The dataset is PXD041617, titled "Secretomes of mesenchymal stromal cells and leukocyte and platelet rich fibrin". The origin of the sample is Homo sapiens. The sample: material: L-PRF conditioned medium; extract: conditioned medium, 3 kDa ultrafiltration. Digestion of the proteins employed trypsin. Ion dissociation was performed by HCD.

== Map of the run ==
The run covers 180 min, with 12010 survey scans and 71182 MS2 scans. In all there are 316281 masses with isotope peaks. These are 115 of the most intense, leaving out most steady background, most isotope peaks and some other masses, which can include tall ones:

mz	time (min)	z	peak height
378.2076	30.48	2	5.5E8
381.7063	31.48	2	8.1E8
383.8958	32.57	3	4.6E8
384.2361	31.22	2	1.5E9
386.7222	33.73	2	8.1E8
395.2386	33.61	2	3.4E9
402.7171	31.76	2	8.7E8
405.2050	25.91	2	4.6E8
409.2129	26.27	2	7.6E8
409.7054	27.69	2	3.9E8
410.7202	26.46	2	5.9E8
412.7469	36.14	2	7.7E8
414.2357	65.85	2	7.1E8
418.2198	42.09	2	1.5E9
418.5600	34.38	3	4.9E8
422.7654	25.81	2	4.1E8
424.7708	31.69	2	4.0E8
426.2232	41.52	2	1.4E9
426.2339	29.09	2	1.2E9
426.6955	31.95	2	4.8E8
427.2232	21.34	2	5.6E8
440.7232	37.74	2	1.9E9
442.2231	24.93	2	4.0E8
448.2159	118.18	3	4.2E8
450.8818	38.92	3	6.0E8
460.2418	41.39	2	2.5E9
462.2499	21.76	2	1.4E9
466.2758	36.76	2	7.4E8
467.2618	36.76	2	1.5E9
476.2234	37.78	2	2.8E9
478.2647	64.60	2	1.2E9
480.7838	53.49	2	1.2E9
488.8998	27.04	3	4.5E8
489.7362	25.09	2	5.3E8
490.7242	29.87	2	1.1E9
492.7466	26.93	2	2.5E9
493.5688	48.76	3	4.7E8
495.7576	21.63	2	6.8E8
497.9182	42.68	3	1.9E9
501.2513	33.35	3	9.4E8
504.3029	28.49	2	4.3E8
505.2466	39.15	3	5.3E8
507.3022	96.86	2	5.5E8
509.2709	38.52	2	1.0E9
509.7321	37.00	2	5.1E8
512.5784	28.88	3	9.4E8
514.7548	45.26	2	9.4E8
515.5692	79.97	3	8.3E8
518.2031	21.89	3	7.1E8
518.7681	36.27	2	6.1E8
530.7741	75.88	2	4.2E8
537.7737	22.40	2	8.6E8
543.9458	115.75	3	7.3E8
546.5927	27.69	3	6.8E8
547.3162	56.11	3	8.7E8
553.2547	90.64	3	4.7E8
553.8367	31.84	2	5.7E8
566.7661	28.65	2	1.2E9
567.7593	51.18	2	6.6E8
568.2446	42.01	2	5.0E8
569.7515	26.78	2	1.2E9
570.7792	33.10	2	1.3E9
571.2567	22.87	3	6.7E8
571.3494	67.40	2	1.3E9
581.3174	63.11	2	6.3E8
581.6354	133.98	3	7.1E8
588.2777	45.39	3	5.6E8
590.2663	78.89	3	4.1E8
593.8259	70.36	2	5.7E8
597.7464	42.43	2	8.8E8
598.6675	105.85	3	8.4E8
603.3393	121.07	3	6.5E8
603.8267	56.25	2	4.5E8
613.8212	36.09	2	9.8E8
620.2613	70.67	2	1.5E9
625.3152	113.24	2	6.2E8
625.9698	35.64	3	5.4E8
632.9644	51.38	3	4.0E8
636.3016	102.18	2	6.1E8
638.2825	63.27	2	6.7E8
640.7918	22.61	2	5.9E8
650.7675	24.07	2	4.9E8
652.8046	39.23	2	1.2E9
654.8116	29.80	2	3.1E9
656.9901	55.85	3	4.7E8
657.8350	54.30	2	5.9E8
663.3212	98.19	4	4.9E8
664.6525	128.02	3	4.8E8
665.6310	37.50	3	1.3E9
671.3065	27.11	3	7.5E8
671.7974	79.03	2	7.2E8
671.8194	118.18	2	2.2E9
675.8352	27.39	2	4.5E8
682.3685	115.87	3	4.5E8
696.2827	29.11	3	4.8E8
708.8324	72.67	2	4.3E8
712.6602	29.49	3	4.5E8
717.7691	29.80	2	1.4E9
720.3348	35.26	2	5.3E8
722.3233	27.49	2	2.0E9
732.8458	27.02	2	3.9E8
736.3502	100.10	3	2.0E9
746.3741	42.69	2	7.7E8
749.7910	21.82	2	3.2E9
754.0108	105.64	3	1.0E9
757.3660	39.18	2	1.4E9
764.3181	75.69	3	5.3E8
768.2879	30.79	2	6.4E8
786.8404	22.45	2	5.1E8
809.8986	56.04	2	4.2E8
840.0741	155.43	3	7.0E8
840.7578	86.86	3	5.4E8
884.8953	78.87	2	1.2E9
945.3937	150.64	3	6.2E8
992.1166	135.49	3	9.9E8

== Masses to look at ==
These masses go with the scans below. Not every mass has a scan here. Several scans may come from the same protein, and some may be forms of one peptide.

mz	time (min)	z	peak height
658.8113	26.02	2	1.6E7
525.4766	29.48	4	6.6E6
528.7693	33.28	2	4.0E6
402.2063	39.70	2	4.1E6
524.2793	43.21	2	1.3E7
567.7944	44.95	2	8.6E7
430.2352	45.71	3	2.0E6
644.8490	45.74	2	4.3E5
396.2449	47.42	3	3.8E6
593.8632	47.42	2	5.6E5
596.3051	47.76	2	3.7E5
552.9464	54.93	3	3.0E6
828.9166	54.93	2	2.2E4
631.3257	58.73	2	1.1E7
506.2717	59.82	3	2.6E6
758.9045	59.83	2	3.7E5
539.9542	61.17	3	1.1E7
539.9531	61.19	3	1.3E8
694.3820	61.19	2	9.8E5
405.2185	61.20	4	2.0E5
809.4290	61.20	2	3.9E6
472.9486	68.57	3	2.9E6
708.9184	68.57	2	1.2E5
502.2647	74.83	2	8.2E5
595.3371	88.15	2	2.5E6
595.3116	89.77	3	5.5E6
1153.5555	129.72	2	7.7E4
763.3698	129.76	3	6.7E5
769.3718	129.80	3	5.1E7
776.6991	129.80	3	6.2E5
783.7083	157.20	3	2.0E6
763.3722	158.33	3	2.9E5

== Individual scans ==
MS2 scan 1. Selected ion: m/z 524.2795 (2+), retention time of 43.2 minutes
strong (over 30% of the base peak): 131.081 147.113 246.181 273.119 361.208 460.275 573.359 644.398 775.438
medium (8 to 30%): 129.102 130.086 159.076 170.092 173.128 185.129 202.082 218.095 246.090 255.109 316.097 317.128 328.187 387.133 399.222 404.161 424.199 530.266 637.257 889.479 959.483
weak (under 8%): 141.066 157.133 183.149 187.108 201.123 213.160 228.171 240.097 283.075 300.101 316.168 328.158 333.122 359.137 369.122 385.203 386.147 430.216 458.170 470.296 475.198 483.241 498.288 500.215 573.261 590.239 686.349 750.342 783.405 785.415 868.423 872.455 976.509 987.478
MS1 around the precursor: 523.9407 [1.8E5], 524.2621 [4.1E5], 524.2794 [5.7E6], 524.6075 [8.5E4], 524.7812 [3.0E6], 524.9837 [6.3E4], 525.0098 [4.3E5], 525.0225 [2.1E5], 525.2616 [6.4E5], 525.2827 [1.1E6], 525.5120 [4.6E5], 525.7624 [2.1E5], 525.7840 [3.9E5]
Call: ASNMAIVDVK
Probability: 99%
Marked peaks:
ion	m/z
y6	644.398
y2	246.181
y5	573.359
y4	460.275
y3	361.208
y1	147.113
b3	273.119
a2	131.081
y7	775.438
b2	159.076
y8	889.479
int(SN)	202.082
y1-H2O	129.102
int(NMA)	317.128
int(AIVD)	399.222
int(NM)	246.090
int(NM-CO)	218.095
b3-H2O	255.109
y1-NH3	130.086
int(AI)	185.129
b4	404.161
b4-NH3	387.133
y9-NH3	959.483
int(IVD)	328.187
int(MAI)	316.168
y8-NH3	872.455
int(AI-CO)	157.133
b2-H2O	141.066
y9	976.509
y2-H2O	228.171
int(SNM)	333.122
b5-NH3	458.170
b5	475.198
b4-H2O	386.147
int(IV)	213.160

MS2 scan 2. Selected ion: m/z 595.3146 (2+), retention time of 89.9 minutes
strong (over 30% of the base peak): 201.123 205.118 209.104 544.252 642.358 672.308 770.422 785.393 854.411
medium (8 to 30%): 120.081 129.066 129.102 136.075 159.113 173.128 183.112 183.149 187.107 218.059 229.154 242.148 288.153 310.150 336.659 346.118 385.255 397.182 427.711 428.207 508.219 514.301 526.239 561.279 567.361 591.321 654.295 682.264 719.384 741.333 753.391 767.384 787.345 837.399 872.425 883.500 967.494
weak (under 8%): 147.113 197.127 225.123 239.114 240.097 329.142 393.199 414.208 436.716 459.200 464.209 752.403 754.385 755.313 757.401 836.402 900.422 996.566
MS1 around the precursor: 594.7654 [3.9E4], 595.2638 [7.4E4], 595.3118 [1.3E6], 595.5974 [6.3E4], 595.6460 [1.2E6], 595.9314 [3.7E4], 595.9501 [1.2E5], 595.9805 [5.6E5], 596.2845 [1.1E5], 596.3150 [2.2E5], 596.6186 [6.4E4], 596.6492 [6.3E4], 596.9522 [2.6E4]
Call: AHTSFQISLSV
Probability: 99%
Marked peaks:
ion	m/z
y2	205.118
b6	672.308
b8-H2O	854.411
b2	209.104
int(IS)	201.123
b7	785.393
b5	544.252
imm. F	120.081
int(IS-CO)	173.128
b8	872.425
b5-H2O	526.239
b6^2	336.659
b8-H2O^2	427.711
b3	310.150
y2-H2O	187.107
int(IS-H2O)	183.112
b7-H2O	767.384
b6-H2O	654.295
b8-NH3^2	428.207
int(QI)	242.148
b9-H2O	967.494
int(SLS)	288.153
b4	397.182
a7	757.401
b8^2	436.716
b7^2	393.199
int(HT)	239.114

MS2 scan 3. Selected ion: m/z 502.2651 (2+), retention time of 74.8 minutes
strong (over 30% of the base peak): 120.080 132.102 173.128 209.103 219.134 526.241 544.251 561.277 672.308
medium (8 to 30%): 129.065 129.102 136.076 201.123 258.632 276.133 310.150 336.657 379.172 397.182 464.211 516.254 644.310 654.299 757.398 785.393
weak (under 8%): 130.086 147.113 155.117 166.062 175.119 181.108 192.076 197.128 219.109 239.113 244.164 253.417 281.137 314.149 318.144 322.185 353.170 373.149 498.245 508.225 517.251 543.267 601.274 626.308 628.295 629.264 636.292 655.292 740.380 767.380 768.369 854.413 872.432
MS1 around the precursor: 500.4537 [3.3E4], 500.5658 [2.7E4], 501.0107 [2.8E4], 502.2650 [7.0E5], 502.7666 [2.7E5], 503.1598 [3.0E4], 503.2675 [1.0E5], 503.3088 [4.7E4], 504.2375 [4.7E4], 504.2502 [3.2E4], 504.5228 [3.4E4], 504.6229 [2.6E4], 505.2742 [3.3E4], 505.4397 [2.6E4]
Compared with scan 2, the neutral mass is about 186.10 Da lighter. The peaks in common include that scan's b2, b3, b4, b5, b6, b6^2, b7 and b8.
Call: AHTSFQISL
Probability: 99%
Marked peaks:
ion	m/z
b6	672.308
y2	219.134
y1	132.102
b2	209.103
imm. F	120.080
b5-H2O	526.241
b5	544.251
b6-H2O	654.299
b3	310.150
y2-H2O	201.123
a6	644.310
b4	397.182
b7	785.393
b6^2	336.657
b4-H2O	379.172
a5	516.254
a7	757.398
int(TSFQ)	464.211
int(FQ)	276.133
b7-H2O	767.380
b8-H2O	854.413
a2	181.108
b7-NH3	768.369
b8	872.432
int(HT)	239.113

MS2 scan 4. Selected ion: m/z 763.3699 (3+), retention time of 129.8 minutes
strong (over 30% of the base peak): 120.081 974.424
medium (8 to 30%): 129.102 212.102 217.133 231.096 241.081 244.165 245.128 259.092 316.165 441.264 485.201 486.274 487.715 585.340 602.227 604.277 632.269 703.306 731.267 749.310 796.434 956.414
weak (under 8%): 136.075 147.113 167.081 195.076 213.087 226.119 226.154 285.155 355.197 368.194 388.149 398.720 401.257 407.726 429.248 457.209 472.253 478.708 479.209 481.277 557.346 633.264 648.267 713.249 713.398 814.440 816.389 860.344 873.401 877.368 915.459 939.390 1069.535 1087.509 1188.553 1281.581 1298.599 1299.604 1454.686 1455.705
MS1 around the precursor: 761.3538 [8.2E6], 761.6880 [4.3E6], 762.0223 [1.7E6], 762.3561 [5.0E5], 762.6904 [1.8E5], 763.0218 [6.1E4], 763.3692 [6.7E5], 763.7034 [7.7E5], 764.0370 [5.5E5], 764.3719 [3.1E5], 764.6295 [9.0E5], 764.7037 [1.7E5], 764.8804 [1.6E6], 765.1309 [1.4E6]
Call: none found

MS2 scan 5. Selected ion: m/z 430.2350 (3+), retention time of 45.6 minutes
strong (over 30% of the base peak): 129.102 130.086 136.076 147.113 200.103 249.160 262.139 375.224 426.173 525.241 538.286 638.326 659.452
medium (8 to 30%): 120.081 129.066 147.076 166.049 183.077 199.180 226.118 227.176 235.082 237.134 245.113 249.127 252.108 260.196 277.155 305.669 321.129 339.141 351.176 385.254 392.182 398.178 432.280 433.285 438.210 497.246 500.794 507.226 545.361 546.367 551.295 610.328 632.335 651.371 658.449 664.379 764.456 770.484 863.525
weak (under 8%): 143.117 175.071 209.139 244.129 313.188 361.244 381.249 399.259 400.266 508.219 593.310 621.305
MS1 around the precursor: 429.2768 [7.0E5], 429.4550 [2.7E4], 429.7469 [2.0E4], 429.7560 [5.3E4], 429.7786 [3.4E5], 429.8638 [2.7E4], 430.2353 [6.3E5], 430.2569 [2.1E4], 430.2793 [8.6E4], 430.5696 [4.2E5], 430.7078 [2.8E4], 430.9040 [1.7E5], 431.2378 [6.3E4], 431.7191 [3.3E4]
Call: SSNHVLIYLDK
Probability: 99%
Marked peaks:
ion	m/z
y2	262.139
imm. Y	136.076
y4	538.286
b5	525.241
y1	147.113
b6	638.326
y3	375.224
b4	426.173
y1-H2O	129.102
int(IY-CO)	249.160
y1-NH3	130.086
a5	497.246
a2	147.076
y6	764.456
y5	651.371
a4	398.178
int(IY)	277.155
int(LI-CO)	199.180
int(SNH)	339.141
int(NH)	252.108
int(SNHV)	438.210
int(LI)	227.176
y7	863.525
y2-NH3	245.113
int(YLD)	392.182
a6	610.328
y8^2	500.794
b5-H2O	507.226
int(HV)	237.134
int(SNH-H2O)	321.129
int(NHV)	351.176
b5-NH3	508.219
y2-H2O	244.129
b2	175.071
int(HV-CO)	209.139
b6-NH3	621.305

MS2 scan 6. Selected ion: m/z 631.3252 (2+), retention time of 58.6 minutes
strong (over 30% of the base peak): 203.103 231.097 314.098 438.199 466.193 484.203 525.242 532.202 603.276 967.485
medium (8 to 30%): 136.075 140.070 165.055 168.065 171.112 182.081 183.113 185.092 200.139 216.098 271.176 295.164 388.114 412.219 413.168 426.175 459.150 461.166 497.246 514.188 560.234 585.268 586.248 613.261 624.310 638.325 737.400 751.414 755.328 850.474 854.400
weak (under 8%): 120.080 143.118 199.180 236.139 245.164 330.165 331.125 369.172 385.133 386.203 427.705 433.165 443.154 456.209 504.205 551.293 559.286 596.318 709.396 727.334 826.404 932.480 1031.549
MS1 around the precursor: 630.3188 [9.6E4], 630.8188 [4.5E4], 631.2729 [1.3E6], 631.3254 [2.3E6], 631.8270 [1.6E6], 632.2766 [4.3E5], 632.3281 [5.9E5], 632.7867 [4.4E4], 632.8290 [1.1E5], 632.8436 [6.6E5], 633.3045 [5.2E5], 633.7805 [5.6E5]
Call: TEVSSNHVLIY
Probability: 99%
Marked peaks:
ion	m/z
b2	231.097
a2	203.103
b9	967.485
y1	182.081
b8	854.400
b7	755.328
imm. Y	136.075
y2	295.164
int(SSNH)	426.175
a7	727.334
y9	1031.549
y8	932.480
b8^2	427.705
a8	826.404
b3	330.165

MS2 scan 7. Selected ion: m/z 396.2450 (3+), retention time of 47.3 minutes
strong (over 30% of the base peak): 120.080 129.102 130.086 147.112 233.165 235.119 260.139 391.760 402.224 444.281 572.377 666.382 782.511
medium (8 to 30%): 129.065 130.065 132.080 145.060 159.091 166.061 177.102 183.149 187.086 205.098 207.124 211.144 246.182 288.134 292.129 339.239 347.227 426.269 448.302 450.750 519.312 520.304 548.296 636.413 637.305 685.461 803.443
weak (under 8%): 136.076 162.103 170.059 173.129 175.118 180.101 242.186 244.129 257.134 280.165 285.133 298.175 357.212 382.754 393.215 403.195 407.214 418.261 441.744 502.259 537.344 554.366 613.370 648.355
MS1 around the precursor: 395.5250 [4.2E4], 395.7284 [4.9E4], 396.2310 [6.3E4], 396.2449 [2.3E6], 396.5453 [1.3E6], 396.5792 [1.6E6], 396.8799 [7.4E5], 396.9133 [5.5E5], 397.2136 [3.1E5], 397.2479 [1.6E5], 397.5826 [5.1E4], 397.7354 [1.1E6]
Call: SGFIPLKPTVK
Probability: 99%
Marked peaks:
ion	m/z
y7^2	391.760
imm. F	120.080
y7	782.511
y1-H2O	129.102
y4	444.281
y1	147.112
y1-NH3	130.086
y5	572.377
b2	145.060
int(IP-CO)	183.149
y6	685.461
int(GF-CO)	177.102
int(GF)	205.098
b3	292.129
int(PLK)	339.239
y2	246.182
int(IP)	211.144
y4-H2O	426.269
y3	347.227
y8^2	448.302
y7-H2O^2	382.754
int(PTV)	298.175
int(PTV-H2O)	280.165
y5-H2O	554.366
int(LK)	242.186

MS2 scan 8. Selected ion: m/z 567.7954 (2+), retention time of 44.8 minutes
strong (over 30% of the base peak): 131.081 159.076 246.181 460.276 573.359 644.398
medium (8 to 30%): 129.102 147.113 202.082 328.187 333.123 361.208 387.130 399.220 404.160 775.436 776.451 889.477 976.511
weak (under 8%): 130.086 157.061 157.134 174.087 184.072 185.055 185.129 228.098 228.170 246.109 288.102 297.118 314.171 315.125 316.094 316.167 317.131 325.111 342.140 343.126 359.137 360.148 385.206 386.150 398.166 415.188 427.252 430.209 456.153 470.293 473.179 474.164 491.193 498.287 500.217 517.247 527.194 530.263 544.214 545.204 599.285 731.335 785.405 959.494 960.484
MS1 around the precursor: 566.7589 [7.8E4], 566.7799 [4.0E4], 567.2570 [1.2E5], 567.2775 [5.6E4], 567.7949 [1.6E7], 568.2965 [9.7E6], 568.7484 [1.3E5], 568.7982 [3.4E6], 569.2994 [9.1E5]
Relative to scan 1, this peptide measures about 87.03 Da heavier. Shared peaks include scan 1's y2, y3, y4, y5, y6, y7, y8 and y9. Shifted by that mass: scan 1's b2 to 246.109 (b3 here), b3 to 360.148 (b4 here), b4 to 491.193 (b5 here).
Call: SASNMAIVDVK
Probability: 99%
Marked peaks:
ion	m/z
a2	131.081
y6	644.398
b2	159.076
y2	246.181
y5	573.359
y4	460.276
y9	976.511
y7	775.436
y3	361.208
int(SN)	202.082
y1	147.113
y8	889.477
int(AIVD)	399.220
int(ASNM)	404.160
y1-H2O	129.102
int(IVD)	328.187
int(SNM)	333.123
y1-NH3	130.086
b4-H2O	342.140
b3	246.109
b3-H2O	228.098
b5	491.193
b4-NH3	343.126
int(MAI)	316.167
int(AI)	185.129
int(AI-CO)	157.134
int(NMAI)	430.209
b5-NH3	474.164
b6-NH3	545.204
b6-H2O	544.214
int(SN-CO)	174.087
b4	360.148
int(SN-H2O)	184.072
y2-H2O	228.170
int(IVDV)	427.252
int(VDV)	314.171
b5-H2O	473.179

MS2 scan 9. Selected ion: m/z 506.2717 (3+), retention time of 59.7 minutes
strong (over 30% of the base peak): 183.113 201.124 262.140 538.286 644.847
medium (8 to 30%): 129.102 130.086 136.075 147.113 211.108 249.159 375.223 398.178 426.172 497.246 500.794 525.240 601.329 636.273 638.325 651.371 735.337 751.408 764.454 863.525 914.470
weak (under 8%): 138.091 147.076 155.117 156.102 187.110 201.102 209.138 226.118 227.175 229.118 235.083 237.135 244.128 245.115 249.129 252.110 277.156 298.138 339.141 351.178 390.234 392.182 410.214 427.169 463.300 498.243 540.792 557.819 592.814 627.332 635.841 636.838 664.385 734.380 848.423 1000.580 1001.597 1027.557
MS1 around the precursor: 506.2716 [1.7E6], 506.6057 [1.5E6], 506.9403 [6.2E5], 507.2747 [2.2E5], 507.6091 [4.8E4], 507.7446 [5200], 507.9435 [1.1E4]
Relative to scan 5, the neutral mass is about 228.11 Da heavier. Shared peaks include that scan's y1, y2, y3, y4, y5, y6, y7 and y8^2.
Call: EVSSNHVLIYLDK
Probability: 99%
Marked peaks:
ion	m/z
a2	201.124
y2	262.140
y4	538.286
y11^2	644.847
y6	764.454
y1	147.113
imm. Y	136.075
y3	375.223
y7	863.525
int(SSNH)	426.172
y1-NH3	130.086
y1-H2O	129.102
y5	651.371
b2-H2O	211.108
y8^2	500.794
int(IY-CO)	249.159
y10^2	601.329
b7-H2O	735.337
b6-H2O	636.273
y8	1000.580
y2-H2O	244.128
y10-NH3^2	592.814
b8-H2O	848.423
b3-H2O	298.138
int(SNH)	339.141
int(YLD)	392.182
int(IY)	277.156
int(HV)	237.135
y9^2	557.819
y11-H2O^2	635.841
b2	229.118
int(LI)	227.175
int(NH)	252.110
int(HVLI)	463.300
int(NHV)	351.178
int(HV-CO)	209.138
y2-NH3	245.115

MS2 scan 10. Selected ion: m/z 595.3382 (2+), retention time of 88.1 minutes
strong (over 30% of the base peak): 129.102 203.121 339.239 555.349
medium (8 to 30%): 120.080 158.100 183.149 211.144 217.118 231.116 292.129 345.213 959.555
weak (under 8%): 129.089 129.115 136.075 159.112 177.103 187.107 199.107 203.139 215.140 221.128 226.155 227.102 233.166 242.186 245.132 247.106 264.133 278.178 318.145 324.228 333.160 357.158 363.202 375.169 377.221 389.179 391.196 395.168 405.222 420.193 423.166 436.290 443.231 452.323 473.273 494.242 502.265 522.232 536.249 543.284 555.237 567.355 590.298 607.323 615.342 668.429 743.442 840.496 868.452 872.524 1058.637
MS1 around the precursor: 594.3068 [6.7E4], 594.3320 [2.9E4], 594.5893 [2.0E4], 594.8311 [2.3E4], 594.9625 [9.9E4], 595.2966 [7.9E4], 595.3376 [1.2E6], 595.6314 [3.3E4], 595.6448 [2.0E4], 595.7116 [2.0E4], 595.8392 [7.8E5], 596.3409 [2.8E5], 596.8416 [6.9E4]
Call: MVSGFIPLKPT
Probability: 99%
Marked peaks:
ion	m/z
a2	203.121
int(PLK)	339.239
y5	555.349
y2	217.118
int(IP)	211.144
b2	231.116
int(SGF)	292.129
y9	959.555
y3	345.213
imm. F	120.080
int(IP-CO)	183.149
int(LK)	242.186
y6	668.429
int(IPLK)	452.323
a5	494.242
b3	318.145
int(VS)	187.107
b5	522.232
y8	872.524
b4	375.169
int(IPL)	324.228
int(KP)	226.155
int(VS-CO)	159.112
int(VSGF)	391.196
y2-H2O	199.107
b4-H2O	357.158
int(PLKP)	436.290
y5^2	278.178

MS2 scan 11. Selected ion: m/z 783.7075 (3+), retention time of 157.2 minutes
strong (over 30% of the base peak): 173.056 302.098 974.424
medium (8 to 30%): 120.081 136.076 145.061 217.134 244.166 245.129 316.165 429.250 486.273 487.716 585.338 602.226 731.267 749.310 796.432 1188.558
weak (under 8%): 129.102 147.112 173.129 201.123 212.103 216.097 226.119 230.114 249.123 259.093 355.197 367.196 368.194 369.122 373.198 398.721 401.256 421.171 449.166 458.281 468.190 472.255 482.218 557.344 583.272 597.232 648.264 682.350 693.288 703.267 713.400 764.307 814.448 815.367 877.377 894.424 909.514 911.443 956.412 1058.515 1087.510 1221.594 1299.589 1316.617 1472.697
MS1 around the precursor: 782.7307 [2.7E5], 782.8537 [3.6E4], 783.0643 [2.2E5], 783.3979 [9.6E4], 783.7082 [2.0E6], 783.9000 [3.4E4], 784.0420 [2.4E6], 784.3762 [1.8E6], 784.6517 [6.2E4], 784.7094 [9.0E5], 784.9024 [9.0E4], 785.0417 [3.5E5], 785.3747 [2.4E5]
Call: [Carbamyl]-EEFPFALGVQTLPQTC[Carbamidomethyl]DEPK
Probability: 90%
Marked peaks:
ion	m/z
y8	974.424
b1	173.056
b2	302.098
imm. F	120.081
int(PFA)	316.165
a1	145.061
y8^2	487.716
int(PQTC[Carbamidomethyl]DE)	731.267
y2	244.166
y6	749.310
int(PFALGV)	585.338
int(FP)	245.129
int(PFALG)	486.273
y10	1188.558
int(FP-CO)	217.134
int(PQTC[Carbamidomethyl]D)	602.226
int(PFAL)	429.250
b3	449.166
y9	1087.510
y13	1472.697
y11	1316.617
y5	648.264
y11-NH3	1299.589
y7	877.377
int(PQ)	226.119
int(QT-H2O)	212.103
y1-H2O	129.102
y8-H2O	956.412
y3-H2O	355.197
a3	421.171
y1	147.112
b5	693.288
int(QT)	230.114

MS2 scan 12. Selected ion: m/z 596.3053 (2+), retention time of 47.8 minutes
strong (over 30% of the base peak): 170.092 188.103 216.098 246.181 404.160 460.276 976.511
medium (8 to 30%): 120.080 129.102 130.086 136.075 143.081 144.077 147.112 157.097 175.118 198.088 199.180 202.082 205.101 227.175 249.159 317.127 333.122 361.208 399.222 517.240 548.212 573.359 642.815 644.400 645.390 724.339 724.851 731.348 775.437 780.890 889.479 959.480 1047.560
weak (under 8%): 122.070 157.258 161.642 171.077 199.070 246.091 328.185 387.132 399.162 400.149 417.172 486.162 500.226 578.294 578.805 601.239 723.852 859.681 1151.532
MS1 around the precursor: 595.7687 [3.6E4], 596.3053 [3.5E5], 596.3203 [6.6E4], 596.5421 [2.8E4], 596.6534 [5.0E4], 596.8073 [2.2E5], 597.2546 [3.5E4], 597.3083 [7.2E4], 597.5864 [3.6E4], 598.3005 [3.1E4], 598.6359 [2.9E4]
Compared with scan 8, the neutral mass is about 57.02 Da heavier. Shared peaks include that scan's y2, y3, y4, y5, y6, y7, y8 and y9. Moved by the same mass: that scan's b2 to 216.098, b4 to 417.172, b5 to 548.212.
Call: [Carbamidomethyl]-SASNMAIVDVK
Probability: 65%
Marked peaks:
ion	m/z
a2	188.103
y9	976.511
b2	216.098
y2	246.181
y4	460.276
int(ASNM)	404.160
y1	147.112
y6	644.400
b2-H2O	198.088
y5	573.359
y3	361.208
y7	775.437
y8	889.479
y1-H2O	129.102
b5	548.212
int(NMA)	317.127
int(SNM)	333.122
int(AIVD)	399.222
y1-NH3	130.086
int(SN)	202.082
y9-NH3	959.480
b4-H2O	399.162
int(NM)	246.091
b6-H2O	601.239
b4	417.172
int(IVD)	328.185
b4-NH3	400.149

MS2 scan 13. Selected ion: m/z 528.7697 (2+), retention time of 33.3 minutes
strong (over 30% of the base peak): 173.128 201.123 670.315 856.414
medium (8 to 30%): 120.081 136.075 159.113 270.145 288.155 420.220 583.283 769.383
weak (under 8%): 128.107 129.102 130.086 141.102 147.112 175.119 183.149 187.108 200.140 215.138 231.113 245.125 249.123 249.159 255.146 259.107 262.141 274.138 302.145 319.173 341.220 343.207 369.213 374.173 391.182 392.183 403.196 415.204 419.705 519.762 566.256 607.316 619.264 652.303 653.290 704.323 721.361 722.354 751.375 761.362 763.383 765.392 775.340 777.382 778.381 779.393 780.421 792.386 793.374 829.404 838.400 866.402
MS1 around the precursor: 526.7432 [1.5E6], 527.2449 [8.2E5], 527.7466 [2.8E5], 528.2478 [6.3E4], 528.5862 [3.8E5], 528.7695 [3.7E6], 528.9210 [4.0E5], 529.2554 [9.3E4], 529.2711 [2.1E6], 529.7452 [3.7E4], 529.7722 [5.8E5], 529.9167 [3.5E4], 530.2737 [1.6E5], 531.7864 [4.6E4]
Call: SLSVSYTGSR
Probability: 99%
Marked peaks:
ion	m/z
a2	173.128
y8	856.414
y6	670.315
b2	201.123
b3-H2O	270.145
y7	769.383
int(SV-CO)	159.113
y5	583.283
y4	420.220
b3	288.155
imm. Y	136.075
int(SV)	187.108
y8-H2O	838.400
y1	175.119
y4-NH3	403.196
y3	319.173
y6-H2O	652.303
b4-H2O	369.213
y6-NH3	653.290
int(SVS)	274.138
y8-H2O^2	419.705
y3-NH3	302.145
y5-NH3	566.256
b8-H2O	777.382
y7-H2O	751.375
y2-NH3	245.125
prec-H2O^2	519.762

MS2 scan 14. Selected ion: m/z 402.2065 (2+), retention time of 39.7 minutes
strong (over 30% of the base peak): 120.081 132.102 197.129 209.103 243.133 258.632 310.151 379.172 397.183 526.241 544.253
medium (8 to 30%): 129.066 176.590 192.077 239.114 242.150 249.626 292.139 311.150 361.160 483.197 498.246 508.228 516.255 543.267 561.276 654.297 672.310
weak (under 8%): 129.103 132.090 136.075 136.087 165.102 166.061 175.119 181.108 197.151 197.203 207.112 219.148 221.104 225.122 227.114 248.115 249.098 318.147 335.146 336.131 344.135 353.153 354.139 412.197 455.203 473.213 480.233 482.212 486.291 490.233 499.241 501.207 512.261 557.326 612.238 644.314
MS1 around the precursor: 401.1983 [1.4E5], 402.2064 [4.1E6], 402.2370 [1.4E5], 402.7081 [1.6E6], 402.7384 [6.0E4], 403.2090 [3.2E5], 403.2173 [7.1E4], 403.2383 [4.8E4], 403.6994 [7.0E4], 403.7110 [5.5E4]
Relative to scan 3, this peptide measures about 200.12 Da lighter. Recurring here: that scan's b2, b3, b4, b5, b6 and y1.
Call: AHTSFQI
Probability: 95%
Marked peaks:
ion	m/z
imm. F	120.081
b2	209.103
y1	132.102
b5-H2O	526.241
b4-H2O	379.172
b3	310.151
b4	397.183
y2-NH3	243.133
b5	544.253
a5	516.255
b6	672.310
y2-H2O	242.150
b3-H2O	292.139
int(HT)	239.114
b6-H2O	654.297
a2	181.108
a6	644.314
int(HTSF)	473.213
int(HT-H2O)	221.104

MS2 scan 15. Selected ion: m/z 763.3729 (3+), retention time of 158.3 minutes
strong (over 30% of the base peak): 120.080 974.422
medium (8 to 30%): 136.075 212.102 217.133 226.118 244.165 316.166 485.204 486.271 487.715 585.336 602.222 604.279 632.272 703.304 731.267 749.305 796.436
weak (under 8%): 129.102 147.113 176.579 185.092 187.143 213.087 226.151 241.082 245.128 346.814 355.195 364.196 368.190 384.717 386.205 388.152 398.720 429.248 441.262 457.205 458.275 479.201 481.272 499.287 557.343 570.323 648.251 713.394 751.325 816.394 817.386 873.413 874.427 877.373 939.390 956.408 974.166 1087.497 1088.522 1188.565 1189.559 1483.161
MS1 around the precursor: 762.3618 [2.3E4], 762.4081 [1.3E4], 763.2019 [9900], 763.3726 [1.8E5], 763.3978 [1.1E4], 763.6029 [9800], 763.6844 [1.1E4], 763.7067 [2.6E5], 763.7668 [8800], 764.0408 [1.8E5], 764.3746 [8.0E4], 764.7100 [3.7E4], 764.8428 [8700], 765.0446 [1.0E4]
Call: [Glu->pyro-Glu]-EEFPFALGVQTLPQTC[Carbamidomethyl]DEPK
Probability: 35%
Marked peaks:
ion	m/z
y8	974.422
imm. F	120.080
y8^2	487.715
b5	632.272
b6	703.304
int(FP-CO)	217.133
int(PQTC[Carbamidomethyl]DE)	731.267
y2	244.165
y6	749.305
a5	604.279
int(PFALGV)	585.336
int(PFA)	316.166
int(PQTC[Carbamidomethyl]D)	602.222
int(PFALG)	486.271
int(PQ)	226.118
b4	485.204
y9	1087.497
y7	877.373
y10 isotope	1189.559
y1-H2O	129.102
int(FP)	245.128
b7	816.394
y10	1188.565
y3-H2O	355.195
a2	213.087
b8	873.413
int(PFAL)	429.248
y8-NH3^2	479.201
y1	147.113
y8-H2O	956.408
int(GVQT)	386.205
b3	388.152
a4	457.205
b2	241.082

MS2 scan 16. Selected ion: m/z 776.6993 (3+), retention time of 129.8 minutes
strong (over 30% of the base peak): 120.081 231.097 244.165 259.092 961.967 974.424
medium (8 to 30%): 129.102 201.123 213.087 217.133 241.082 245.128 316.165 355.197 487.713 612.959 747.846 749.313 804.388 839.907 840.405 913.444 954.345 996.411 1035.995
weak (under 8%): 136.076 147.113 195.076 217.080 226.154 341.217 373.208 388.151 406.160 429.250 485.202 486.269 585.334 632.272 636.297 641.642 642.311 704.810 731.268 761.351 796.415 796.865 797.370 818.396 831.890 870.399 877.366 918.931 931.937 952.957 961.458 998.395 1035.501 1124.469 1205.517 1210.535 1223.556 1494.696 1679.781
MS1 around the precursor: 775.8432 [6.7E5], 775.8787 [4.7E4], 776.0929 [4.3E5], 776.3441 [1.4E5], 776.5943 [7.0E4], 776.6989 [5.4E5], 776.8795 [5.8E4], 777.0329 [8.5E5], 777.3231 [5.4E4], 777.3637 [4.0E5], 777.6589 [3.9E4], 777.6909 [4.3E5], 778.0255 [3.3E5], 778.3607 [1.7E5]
Call: unidentified

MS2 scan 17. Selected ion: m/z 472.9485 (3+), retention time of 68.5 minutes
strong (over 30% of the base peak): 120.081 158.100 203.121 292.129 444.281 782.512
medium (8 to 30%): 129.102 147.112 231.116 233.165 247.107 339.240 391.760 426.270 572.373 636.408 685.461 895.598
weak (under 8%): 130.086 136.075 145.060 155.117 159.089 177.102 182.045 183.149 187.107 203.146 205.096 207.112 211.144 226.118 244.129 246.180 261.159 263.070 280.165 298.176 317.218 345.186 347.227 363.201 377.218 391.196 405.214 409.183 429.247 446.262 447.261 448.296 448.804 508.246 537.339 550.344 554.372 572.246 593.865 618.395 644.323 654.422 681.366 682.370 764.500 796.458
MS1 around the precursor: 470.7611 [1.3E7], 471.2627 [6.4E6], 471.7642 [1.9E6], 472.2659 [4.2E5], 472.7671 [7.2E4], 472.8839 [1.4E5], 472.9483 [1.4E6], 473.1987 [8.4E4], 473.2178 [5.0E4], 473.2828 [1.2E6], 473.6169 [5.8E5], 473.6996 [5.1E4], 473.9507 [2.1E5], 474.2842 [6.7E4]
Compared with scan 10, this peptide measures about 227.16 Da heavier. Recurring here: that scan's b2. Moved by the same mass, divided by the ion's charge: scan 10's y2 to 444.281 (y4 here), y3 to 572.373 (y5 here), y5 to 782.512 (y7 here), y5^2 to 391.760 (y7^2 here), y6 to 895.598 (y8 here).
Call: MVSGFIPLKPTVK
Probability: 99%
Marked peaks:
ion	m/z
y7	782.512
a2	203.121
imm. F	120.081
int(SGF)	292.129
y4	444.281
y7^2	391.760
y1-H2O	129.102
int(FI-CO)	233.165
b2	231.116
y5	572.373
int(PLKPTV)	636.408
int(PLK)	339.240
y1	147.112
y6	685.461
y4-H2O	426.270
y8	895.598
y11^2	593.865
int(IP-CO)	183.149
y1-NH3	130.086
int(IP)	211.144
int(SGFI)	405.214
int(VSGF)	391.196
int(PTV-H2O)	280.165
y2	246.180
int(VSG-H2O)	226.118
y7-H2O	764.500
y8^2	448.296
int(PTV)	298.176
int(PLKPT)	537.339
int(GF-CO)	177.102
int(VSG)	244.129
int(VS)	187.107
int(FI)	261.159
y3	347.227
int(SG)	145.060
int(GF)	205.096
y10^2	550.344
y5-H2O	554.372

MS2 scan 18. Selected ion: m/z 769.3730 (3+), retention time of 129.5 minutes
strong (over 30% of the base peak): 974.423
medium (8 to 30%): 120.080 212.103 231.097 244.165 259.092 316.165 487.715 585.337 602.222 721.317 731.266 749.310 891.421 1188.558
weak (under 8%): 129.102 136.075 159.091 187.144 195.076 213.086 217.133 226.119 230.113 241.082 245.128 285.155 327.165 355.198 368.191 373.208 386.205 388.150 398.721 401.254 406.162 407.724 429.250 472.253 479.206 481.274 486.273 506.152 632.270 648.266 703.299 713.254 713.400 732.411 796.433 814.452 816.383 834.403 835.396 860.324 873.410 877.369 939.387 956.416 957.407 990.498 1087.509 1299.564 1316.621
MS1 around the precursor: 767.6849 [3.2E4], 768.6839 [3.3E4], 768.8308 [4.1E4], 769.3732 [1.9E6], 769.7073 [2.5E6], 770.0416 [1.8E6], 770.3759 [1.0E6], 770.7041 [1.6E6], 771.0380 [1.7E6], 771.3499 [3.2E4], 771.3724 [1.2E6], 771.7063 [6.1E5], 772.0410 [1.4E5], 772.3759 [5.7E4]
Relative to scan 11, the neutral mass is about 43.00 Da lighter. The peaks in common include that scan's y5, y6, y7, y8, y8^2, y9, y10 and y11. Shifted by that mass: scan 11's b2 to 259.092, b3 to 406.162.
Call: EEFPFALGVQTLPQTC[Carbamidomethyl]DEPK
Probability: 99%
Marked peaks:
ion	m/z
y8	974.423
imm. F	120.080
b2	259.092
y8^2	487.715
int(PQTC[Carbamidomethyl]DE)	731.266
y6	749.310
int(PFA)	316.165
y2	244.165
int(QT-H2O)	212.103
a2	231.097
b8	891.421
int(PQTC[Carbamidomethyl]D)	602.222
b6	721.317
y10	1188.558
int(PFALGV)	585.337
int(FP-CO)	217.133
b2-H2O	241.082
int(PQ)	226.119
int(FP)	245.128
y9	1087.509
int(PFAL)	429.250
y1-H2O	129.102
y7	877.369
int(PFALG)	486.273
y5	648.266
b5-H2O	632.270
b7	834.403
b9	990.498
y8-H2O	956.416
y3-H2O	355.198
b3	406.162
y8-NH3^2	479.206
int(PQT)	327.165
int(QT)	230.113
b8-H2O	873.410
y8-NH3	957.407
int(TC[Carbamidomethyl]DE)	506.152
int(GVQ)	285.155
y11	1316.621
b7-H2O	816.383
b3-H2O	388.150
int(GVQT)	386.205
y3	373.208

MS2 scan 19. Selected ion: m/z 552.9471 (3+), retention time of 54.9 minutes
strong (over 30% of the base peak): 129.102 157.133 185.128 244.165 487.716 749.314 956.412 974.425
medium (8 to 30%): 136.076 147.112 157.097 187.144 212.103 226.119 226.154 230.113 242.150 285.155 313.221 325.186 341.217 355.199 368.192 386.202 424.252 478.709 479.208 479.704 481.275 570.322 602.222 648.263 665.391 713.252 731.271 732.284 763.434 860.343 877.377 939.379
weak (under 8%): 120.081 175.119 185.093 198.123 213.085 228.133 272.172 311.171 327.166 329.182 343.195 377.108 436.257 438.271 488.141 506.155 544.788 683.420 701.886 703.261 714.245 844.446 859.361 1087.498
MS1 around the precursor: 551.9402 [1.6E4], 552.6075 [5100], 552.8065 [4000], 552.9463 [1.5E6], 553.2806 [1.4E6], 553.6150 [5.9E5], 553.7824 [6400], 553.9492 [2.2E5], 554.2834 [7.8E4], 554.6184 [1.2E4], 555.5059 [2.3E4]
Compared with scan 18, this peptide measures about 649.28 Da lighter. Shared peaks include scan 18's y2, y5, y6, y7, y8, y8^2 and y9. Moved by the same mass: scan 18's b7 to 185.128 (b2 here), b8 to 242.150 (b3 here), b9 to 341.217 (b4 here).
Call: ALGVQTLPQTC[Carbamidomethyl]DEPK
Probability: 99%
Marked peaks:
ion	m/z
y8	974.425
a2	157.133
y2	244.165
y6	749.314
y8^2	487.716
y1-H2O	129.102
b2	185.128
y8-H2O	956.412
y8-NH3^2	479.208
int(PQ)	226.119
int(QT-H2O)	212.103
y8-H2O^2	478.709
b3	242.150
y5	648.263
y7-NH3	860.343
y3-H2O	355.199
int(GVQT)	386.202
y7	877.377
int(GVQ)	285.155
int(GV)	157.097
int(QTL-H2O)	325.186
int(QT)	230.113
a4	313.221
int(PQTC[Carbamidomethyl]D)	602.222
b4	341.217
b6	570.322
y6-NH3	732.284
y1	147.112
y2-H2O	226.154
b8-NH3	763.434
b7-H2O	665.391
int(PQT)	327.166
int(PQ-CO)	198.123
y7-H2O	859.361
int(VQ)	228.133
int(VQT-H2O)	311.171
int(TC[Carbamidomethyl]DE)	506.155
y9	1087.498
int(QTL)	343.195
int(VQT)	329.182

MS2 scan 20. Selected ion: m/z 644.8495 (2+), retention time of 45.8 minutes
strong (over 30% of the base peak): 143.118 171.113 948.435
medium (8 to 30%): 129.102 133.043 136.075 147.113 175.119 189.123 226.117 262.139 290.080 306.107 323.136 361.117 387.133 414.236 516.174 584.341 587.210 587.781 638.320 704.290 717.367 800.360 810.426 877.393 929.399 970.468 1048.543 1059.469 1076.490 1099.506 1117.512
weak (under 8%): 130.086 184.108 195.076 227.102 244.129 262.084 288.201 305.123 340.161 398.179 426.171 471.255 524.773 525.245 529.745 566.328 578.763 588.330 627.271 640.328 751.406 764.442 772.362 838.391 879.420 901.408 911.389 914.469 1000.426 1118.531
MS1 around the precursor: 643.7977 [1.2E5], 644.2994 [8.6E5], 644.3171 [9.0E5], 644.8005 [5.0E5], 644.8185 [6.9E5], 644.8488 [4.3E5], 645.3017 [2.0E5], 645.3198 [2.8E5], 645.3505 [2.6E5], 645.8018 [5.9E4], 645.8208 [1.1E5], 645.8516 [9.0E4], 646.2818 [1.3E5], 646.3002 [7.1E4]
Same neutral mass as scan 5, in a different charge state and at about the same time. Shared peaks include that scan's b4, b5, b6, y1, y2 and y6.
Call: SSNHVLIYLDK
Probability: 90%
Marked peaks:
ion	m/z
y1-H2O	129.102
imm. Y	136.075
y2	262.139
b6	638.320
y1	147.113
y6	764.442
b5	525.245
b7	751.406
b4	426.171
y1-NH3	130.086
a4	398.179
y2-H2O	244.129
b8	914.469

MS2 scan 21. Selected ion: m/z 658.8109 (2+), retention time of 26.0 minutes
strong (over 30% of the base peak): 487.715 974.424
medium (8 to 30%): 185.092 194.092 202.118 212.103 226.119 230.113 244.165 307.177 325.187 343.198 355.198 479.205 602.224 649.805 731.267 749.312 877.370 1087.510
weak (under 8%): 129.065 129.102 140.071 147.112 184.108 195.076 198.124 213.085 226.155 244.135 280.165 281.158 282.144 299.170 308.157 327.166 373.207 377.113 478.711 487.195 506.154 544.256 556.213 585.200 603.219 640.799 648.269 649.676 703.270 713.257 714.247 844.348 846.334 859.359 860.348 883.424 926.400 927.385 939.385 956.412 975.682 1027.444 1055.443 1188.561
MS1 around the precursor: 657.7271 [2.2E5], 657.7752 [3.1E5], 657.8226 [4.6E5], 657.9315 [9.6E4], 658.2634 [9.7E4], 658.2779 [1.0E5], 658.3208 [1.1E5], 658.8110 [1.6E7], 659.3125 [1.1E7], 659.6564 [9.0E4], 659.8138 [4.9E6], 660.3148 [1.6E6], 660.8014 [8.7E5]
Relative to scan 19, the neutral mass is about 340.21 Da lighter. Shared peaks include scan 19's y1, y2, y5, y6, y7, y8, y8^2 and y9. Moved by the same mass: that scan's b6 to 230.113 (b2 here).
Call: QTLPQTC[Carbamidomethyl]DEPK
Probability: 99%
Marked peaks:
ion	m/z
y8	974.424
y8^2	487.715
y2	244.165
b2-H2O	212.103
y6	749.312
b2	230.113
b3-H2O	325.187
int(PQTC[Carbamidomethyl]DE)	731.267
prec-H2O^2	649.805
y9	1087.510
int(PQTC[Carbamidomethyl]D)	602.224
y8-NH3^2	479.205
y7	877.370
int(PQ)	226.119
b3	343.198
y3-H2O	355.198
a2	202.118
b9-H2O	1055.443
y5	648.269
y8-H2O	956.412
y7-NH3	860.348
b2-NH3	213.085
y8-H2O^2	478.711
b8-H2O	926.400
y2-H2O	226.155
int(PQT)	327.166
y1	147.112
y10	1188.561
int(TC[Carbamidomethyl]DE)	506.154
y1-H2O	129.102
y3	373.207
y7-H2O	859.359
y9^2	544.256
int(PQTC[Carbamidomethyl])	487.195
int(PQ-CO)	198.124
int(TC[Carbamidomethyl]D)	377.113
b8-NH3	927.385

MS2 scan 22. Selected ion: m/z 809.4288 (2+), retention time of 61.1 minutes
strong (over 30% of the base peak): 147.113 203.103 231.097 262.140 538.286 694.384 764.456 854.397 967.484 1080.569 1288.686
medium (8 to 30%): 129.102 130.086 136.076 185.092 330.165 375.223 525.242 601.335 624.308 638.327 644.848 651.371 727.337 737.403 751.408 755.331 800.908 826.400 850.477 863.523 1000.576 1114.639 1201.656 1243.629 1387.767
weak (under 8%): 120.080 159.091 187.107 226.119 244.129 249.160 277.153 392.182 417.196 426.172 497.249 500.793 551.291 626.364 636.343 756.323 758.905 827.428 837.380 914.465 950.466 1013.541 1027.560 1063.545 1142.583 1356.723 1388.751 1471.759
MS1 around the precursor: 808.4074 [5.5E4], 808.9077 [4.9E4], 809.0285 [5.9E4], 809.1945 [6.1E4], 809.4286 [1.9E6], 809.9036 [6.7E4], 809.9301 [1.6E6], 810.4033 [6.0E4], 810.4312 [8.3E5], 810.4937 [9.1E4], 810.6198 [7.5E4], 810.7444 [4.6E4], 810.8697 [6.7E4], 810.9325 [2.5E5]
Relative to scan 9, this peptide measures about 101.05 Da heavier. Shared peaks include that scan's y4, y5, y6, y7, y8, y8^2, y10^2 and y11^2. Shifted by that mass: scan 9's b2 to 330.165 (b3 here).
Call: TEVSSNHVLIYLDK
Probability: 99%
Marked peaks:
ion	m/z
b2	231.097
y2	262.140
y4	538.286
a2	203.103
b10	1080.569
b9	967.484
y11	1288.686
y1	147.113
b8	854.397
y12^2	694.384
y6	764.456
y3	375.223
b7	755.331
imm. Y	136.076
b11	1243.629
y1-H2O	129.102
y5	651.371
y11^2	644.848
y7	863.523
y1-NH3	130.086
y10	1201.656
b3	330.165
y8	1000.576
y12	1387.767
a7	727.337
a8	826.400
prec-NH3^2	800.908
y10^2	601.335
y2-H2O	244.129
b12	1356.723
b10-NH3	1063.545
y8^2	500.793
y13^2	758.905
int(SSNH)	426.172
b4	417.196
b9-NH3	950.466
int(IY-CO)	249.160
b8-NH3	837.380
int(YLD)	392.182
int(VS)	187.107
int(IY)	277.153

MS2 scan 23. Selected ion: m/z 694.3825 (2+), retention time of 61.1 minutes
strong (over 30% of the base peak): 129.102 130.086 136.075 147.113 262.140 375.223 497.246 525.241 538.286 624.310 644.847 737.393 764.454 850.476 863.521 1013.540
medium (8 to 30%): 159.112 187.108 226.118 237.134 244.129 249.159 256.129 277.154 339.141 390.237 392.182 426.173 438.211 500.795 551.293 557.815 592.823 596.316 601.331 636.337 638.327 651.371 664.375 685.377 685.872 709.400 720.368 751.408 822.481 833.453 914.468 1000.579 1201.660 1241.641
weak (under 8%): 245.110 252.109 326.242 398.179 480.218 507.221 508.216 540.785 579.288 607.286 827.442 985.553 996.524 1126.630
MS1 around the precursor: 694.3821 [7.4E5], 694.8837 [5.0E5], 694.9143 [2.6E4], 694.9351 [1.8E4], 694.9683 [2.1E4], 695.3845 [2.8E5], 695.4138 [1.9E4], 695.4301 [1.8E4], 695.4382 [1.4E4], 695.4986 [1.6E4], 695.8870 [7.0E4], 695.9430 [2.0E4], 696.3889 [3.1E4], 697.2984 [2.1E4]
Against scan 20, the neutral mass is about 99.07 Da heavier. Recurring here: scan 20's y1, y2 and y6. Shifted by that mass: scan 20's b4 to 525.241 (b5 here), b5 to 624.310 (b6 here), b6 to 737.393 (b7 here), b7 to 850.476 (b8 here), b8 to 1013.540 (b9 here).
Call: VSSNHVLIYLDK
Probability: 99%
Marked peaks:
ion	m/z
y2	262.140
b8	850.476
y1	147.113
b7	737.393
b5	525.241
b6	624.310
y4	538.286
y6	764.454
y11^2	644.847
y7	863.521
y1-H2O	129.102
imm. Y	136.075
y3	375.223
y1-NH3	130.086
a5	497.246
b9	1013.540
y8^2	500.795
y8	1000.579
y5	651.371
prec-NH3^2	685.872
a6	596.316
y10^2	601.331
a2	159.112
b2	187.108
y2-H2O	244.129
y11-NH3^2	636.337
int(YLD)	392.182
y10	1201.660
prec-H2O^2	685.377
b11	1241.641
int(SSNH)	426.173
b8-NH3	833.453
y9^2	557.815
y10-NH3^2	592.823
int(HV)	237.134
a7	709.400
int(IY-CO)	249.159
b7-NH3	720.368
int(SNH)	339.141
int(SNHV)	438.211
int(IY)	277.154
b3-H2O	256.129
a8	822.481
int(LIY)	390.237
b6-NH3	607.286
b10	1126.630
y2-NH3	245.110
int(VLI)	326.242
b5-NH3	508.216
int(NH)	252.109

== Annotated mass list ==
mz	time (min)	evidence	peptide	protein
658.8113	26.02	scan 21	QTLPQTC[Carbamidomethyl]DEPK	A2M
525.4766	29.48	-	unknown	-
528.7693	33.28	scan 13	SLSVSYTGSR	A2M
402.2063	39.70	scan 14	AHTSFQI	A2M (or a close relative)
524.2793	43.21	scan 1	ASNMAIVDVK	A2M
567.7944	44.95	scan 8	SASNMAIVDVK	A2M
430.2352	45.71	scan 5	SSNHVLIYLDK	A2M
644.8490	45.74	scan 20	SSNHVLIYLDK	A2M
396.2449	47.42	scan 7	SGFIPLKPTVK	A2M (or a close relative)
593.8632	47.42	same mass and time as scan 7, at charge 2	SGFIPLKPTVK	A2M (or a close relative)
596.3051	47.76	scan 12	[Carbamidomethyl]-SASNMAIVDVK (uncertain)	A2M, if the peptide is right
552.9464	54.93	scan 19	ALGVQTLPQTC[Carbamidomethyl]DEPK	A2M
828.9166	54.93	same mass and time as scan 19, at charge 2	ALGVQTLPQTC[Carbamidomethyl]DEPK	A2M
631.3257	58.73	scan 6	TEVSSNHVLIY	A2M
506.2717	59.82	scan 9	EVSSNHVLIYLDK	A2M
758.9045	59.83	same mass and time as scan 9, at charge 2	EVSSNHVLIYLDK	A2M
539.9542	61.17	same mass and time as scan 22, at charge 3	TEVSSNHVLIYLDK	A2M
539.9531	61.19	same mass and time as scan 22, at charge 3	TEVSSNHVLIYLDK	A2M
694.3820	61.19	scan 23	VSSNHVLIYLDK	A2M
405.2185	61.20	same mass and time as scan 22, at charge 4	TEVSSNHVLIYLDK	A2M
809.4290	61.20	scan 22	TEVSSNHVLIYLDK	A2M
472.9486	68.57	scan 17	MVSGFIPLKPTVK	A2M (or a close relative)
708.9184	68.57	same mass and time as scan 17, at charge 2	MVSGFIPLKPTVK	A2M (or a close relative)
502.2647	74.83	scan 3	AHTSFQISL	A2M (or a close relative)
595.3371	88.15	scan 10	MVSGFIPLKPT	A2M (or a close relative)
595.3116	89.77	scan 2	AHTSFQISLSV	A2M
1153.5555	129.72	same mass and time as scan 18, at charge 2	EEFPFALGVQTLPQTC[Carbamidomethyl]DEPK	A2M
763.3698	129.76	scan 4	unknown	-
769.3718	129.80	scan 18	EEFPFALGVQTLPQTC[Carbamidomethyl]DEPK	A2M
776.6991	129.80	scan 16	unknown	-
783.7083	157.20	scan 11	[Carbamyl]-EEFPFALGVQTLPQTC[Carbamidomethyl]DEPK	A2M
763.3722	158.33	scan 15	[Glu->pyro-Glu]-EEFPFALGVQTLPQTC[Carbamidomethyl]DEPK (only a guess)	A2M, if the peptide is right

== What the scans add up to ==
- Scans 1, 2, 3, 5, 6, 7, 8, 9, 10, 11, 13, 14, 17, 18, 19, 20, 21, 22 and 23: 17 peptides of Alpha-2-macroglobulin (A2M, P01023). These scans cover residues 1337-1397 and 1408-1421 of its 1474 residues. 5 of the peptides could also come from a close relative. Scans 12 and 15 may belong here too.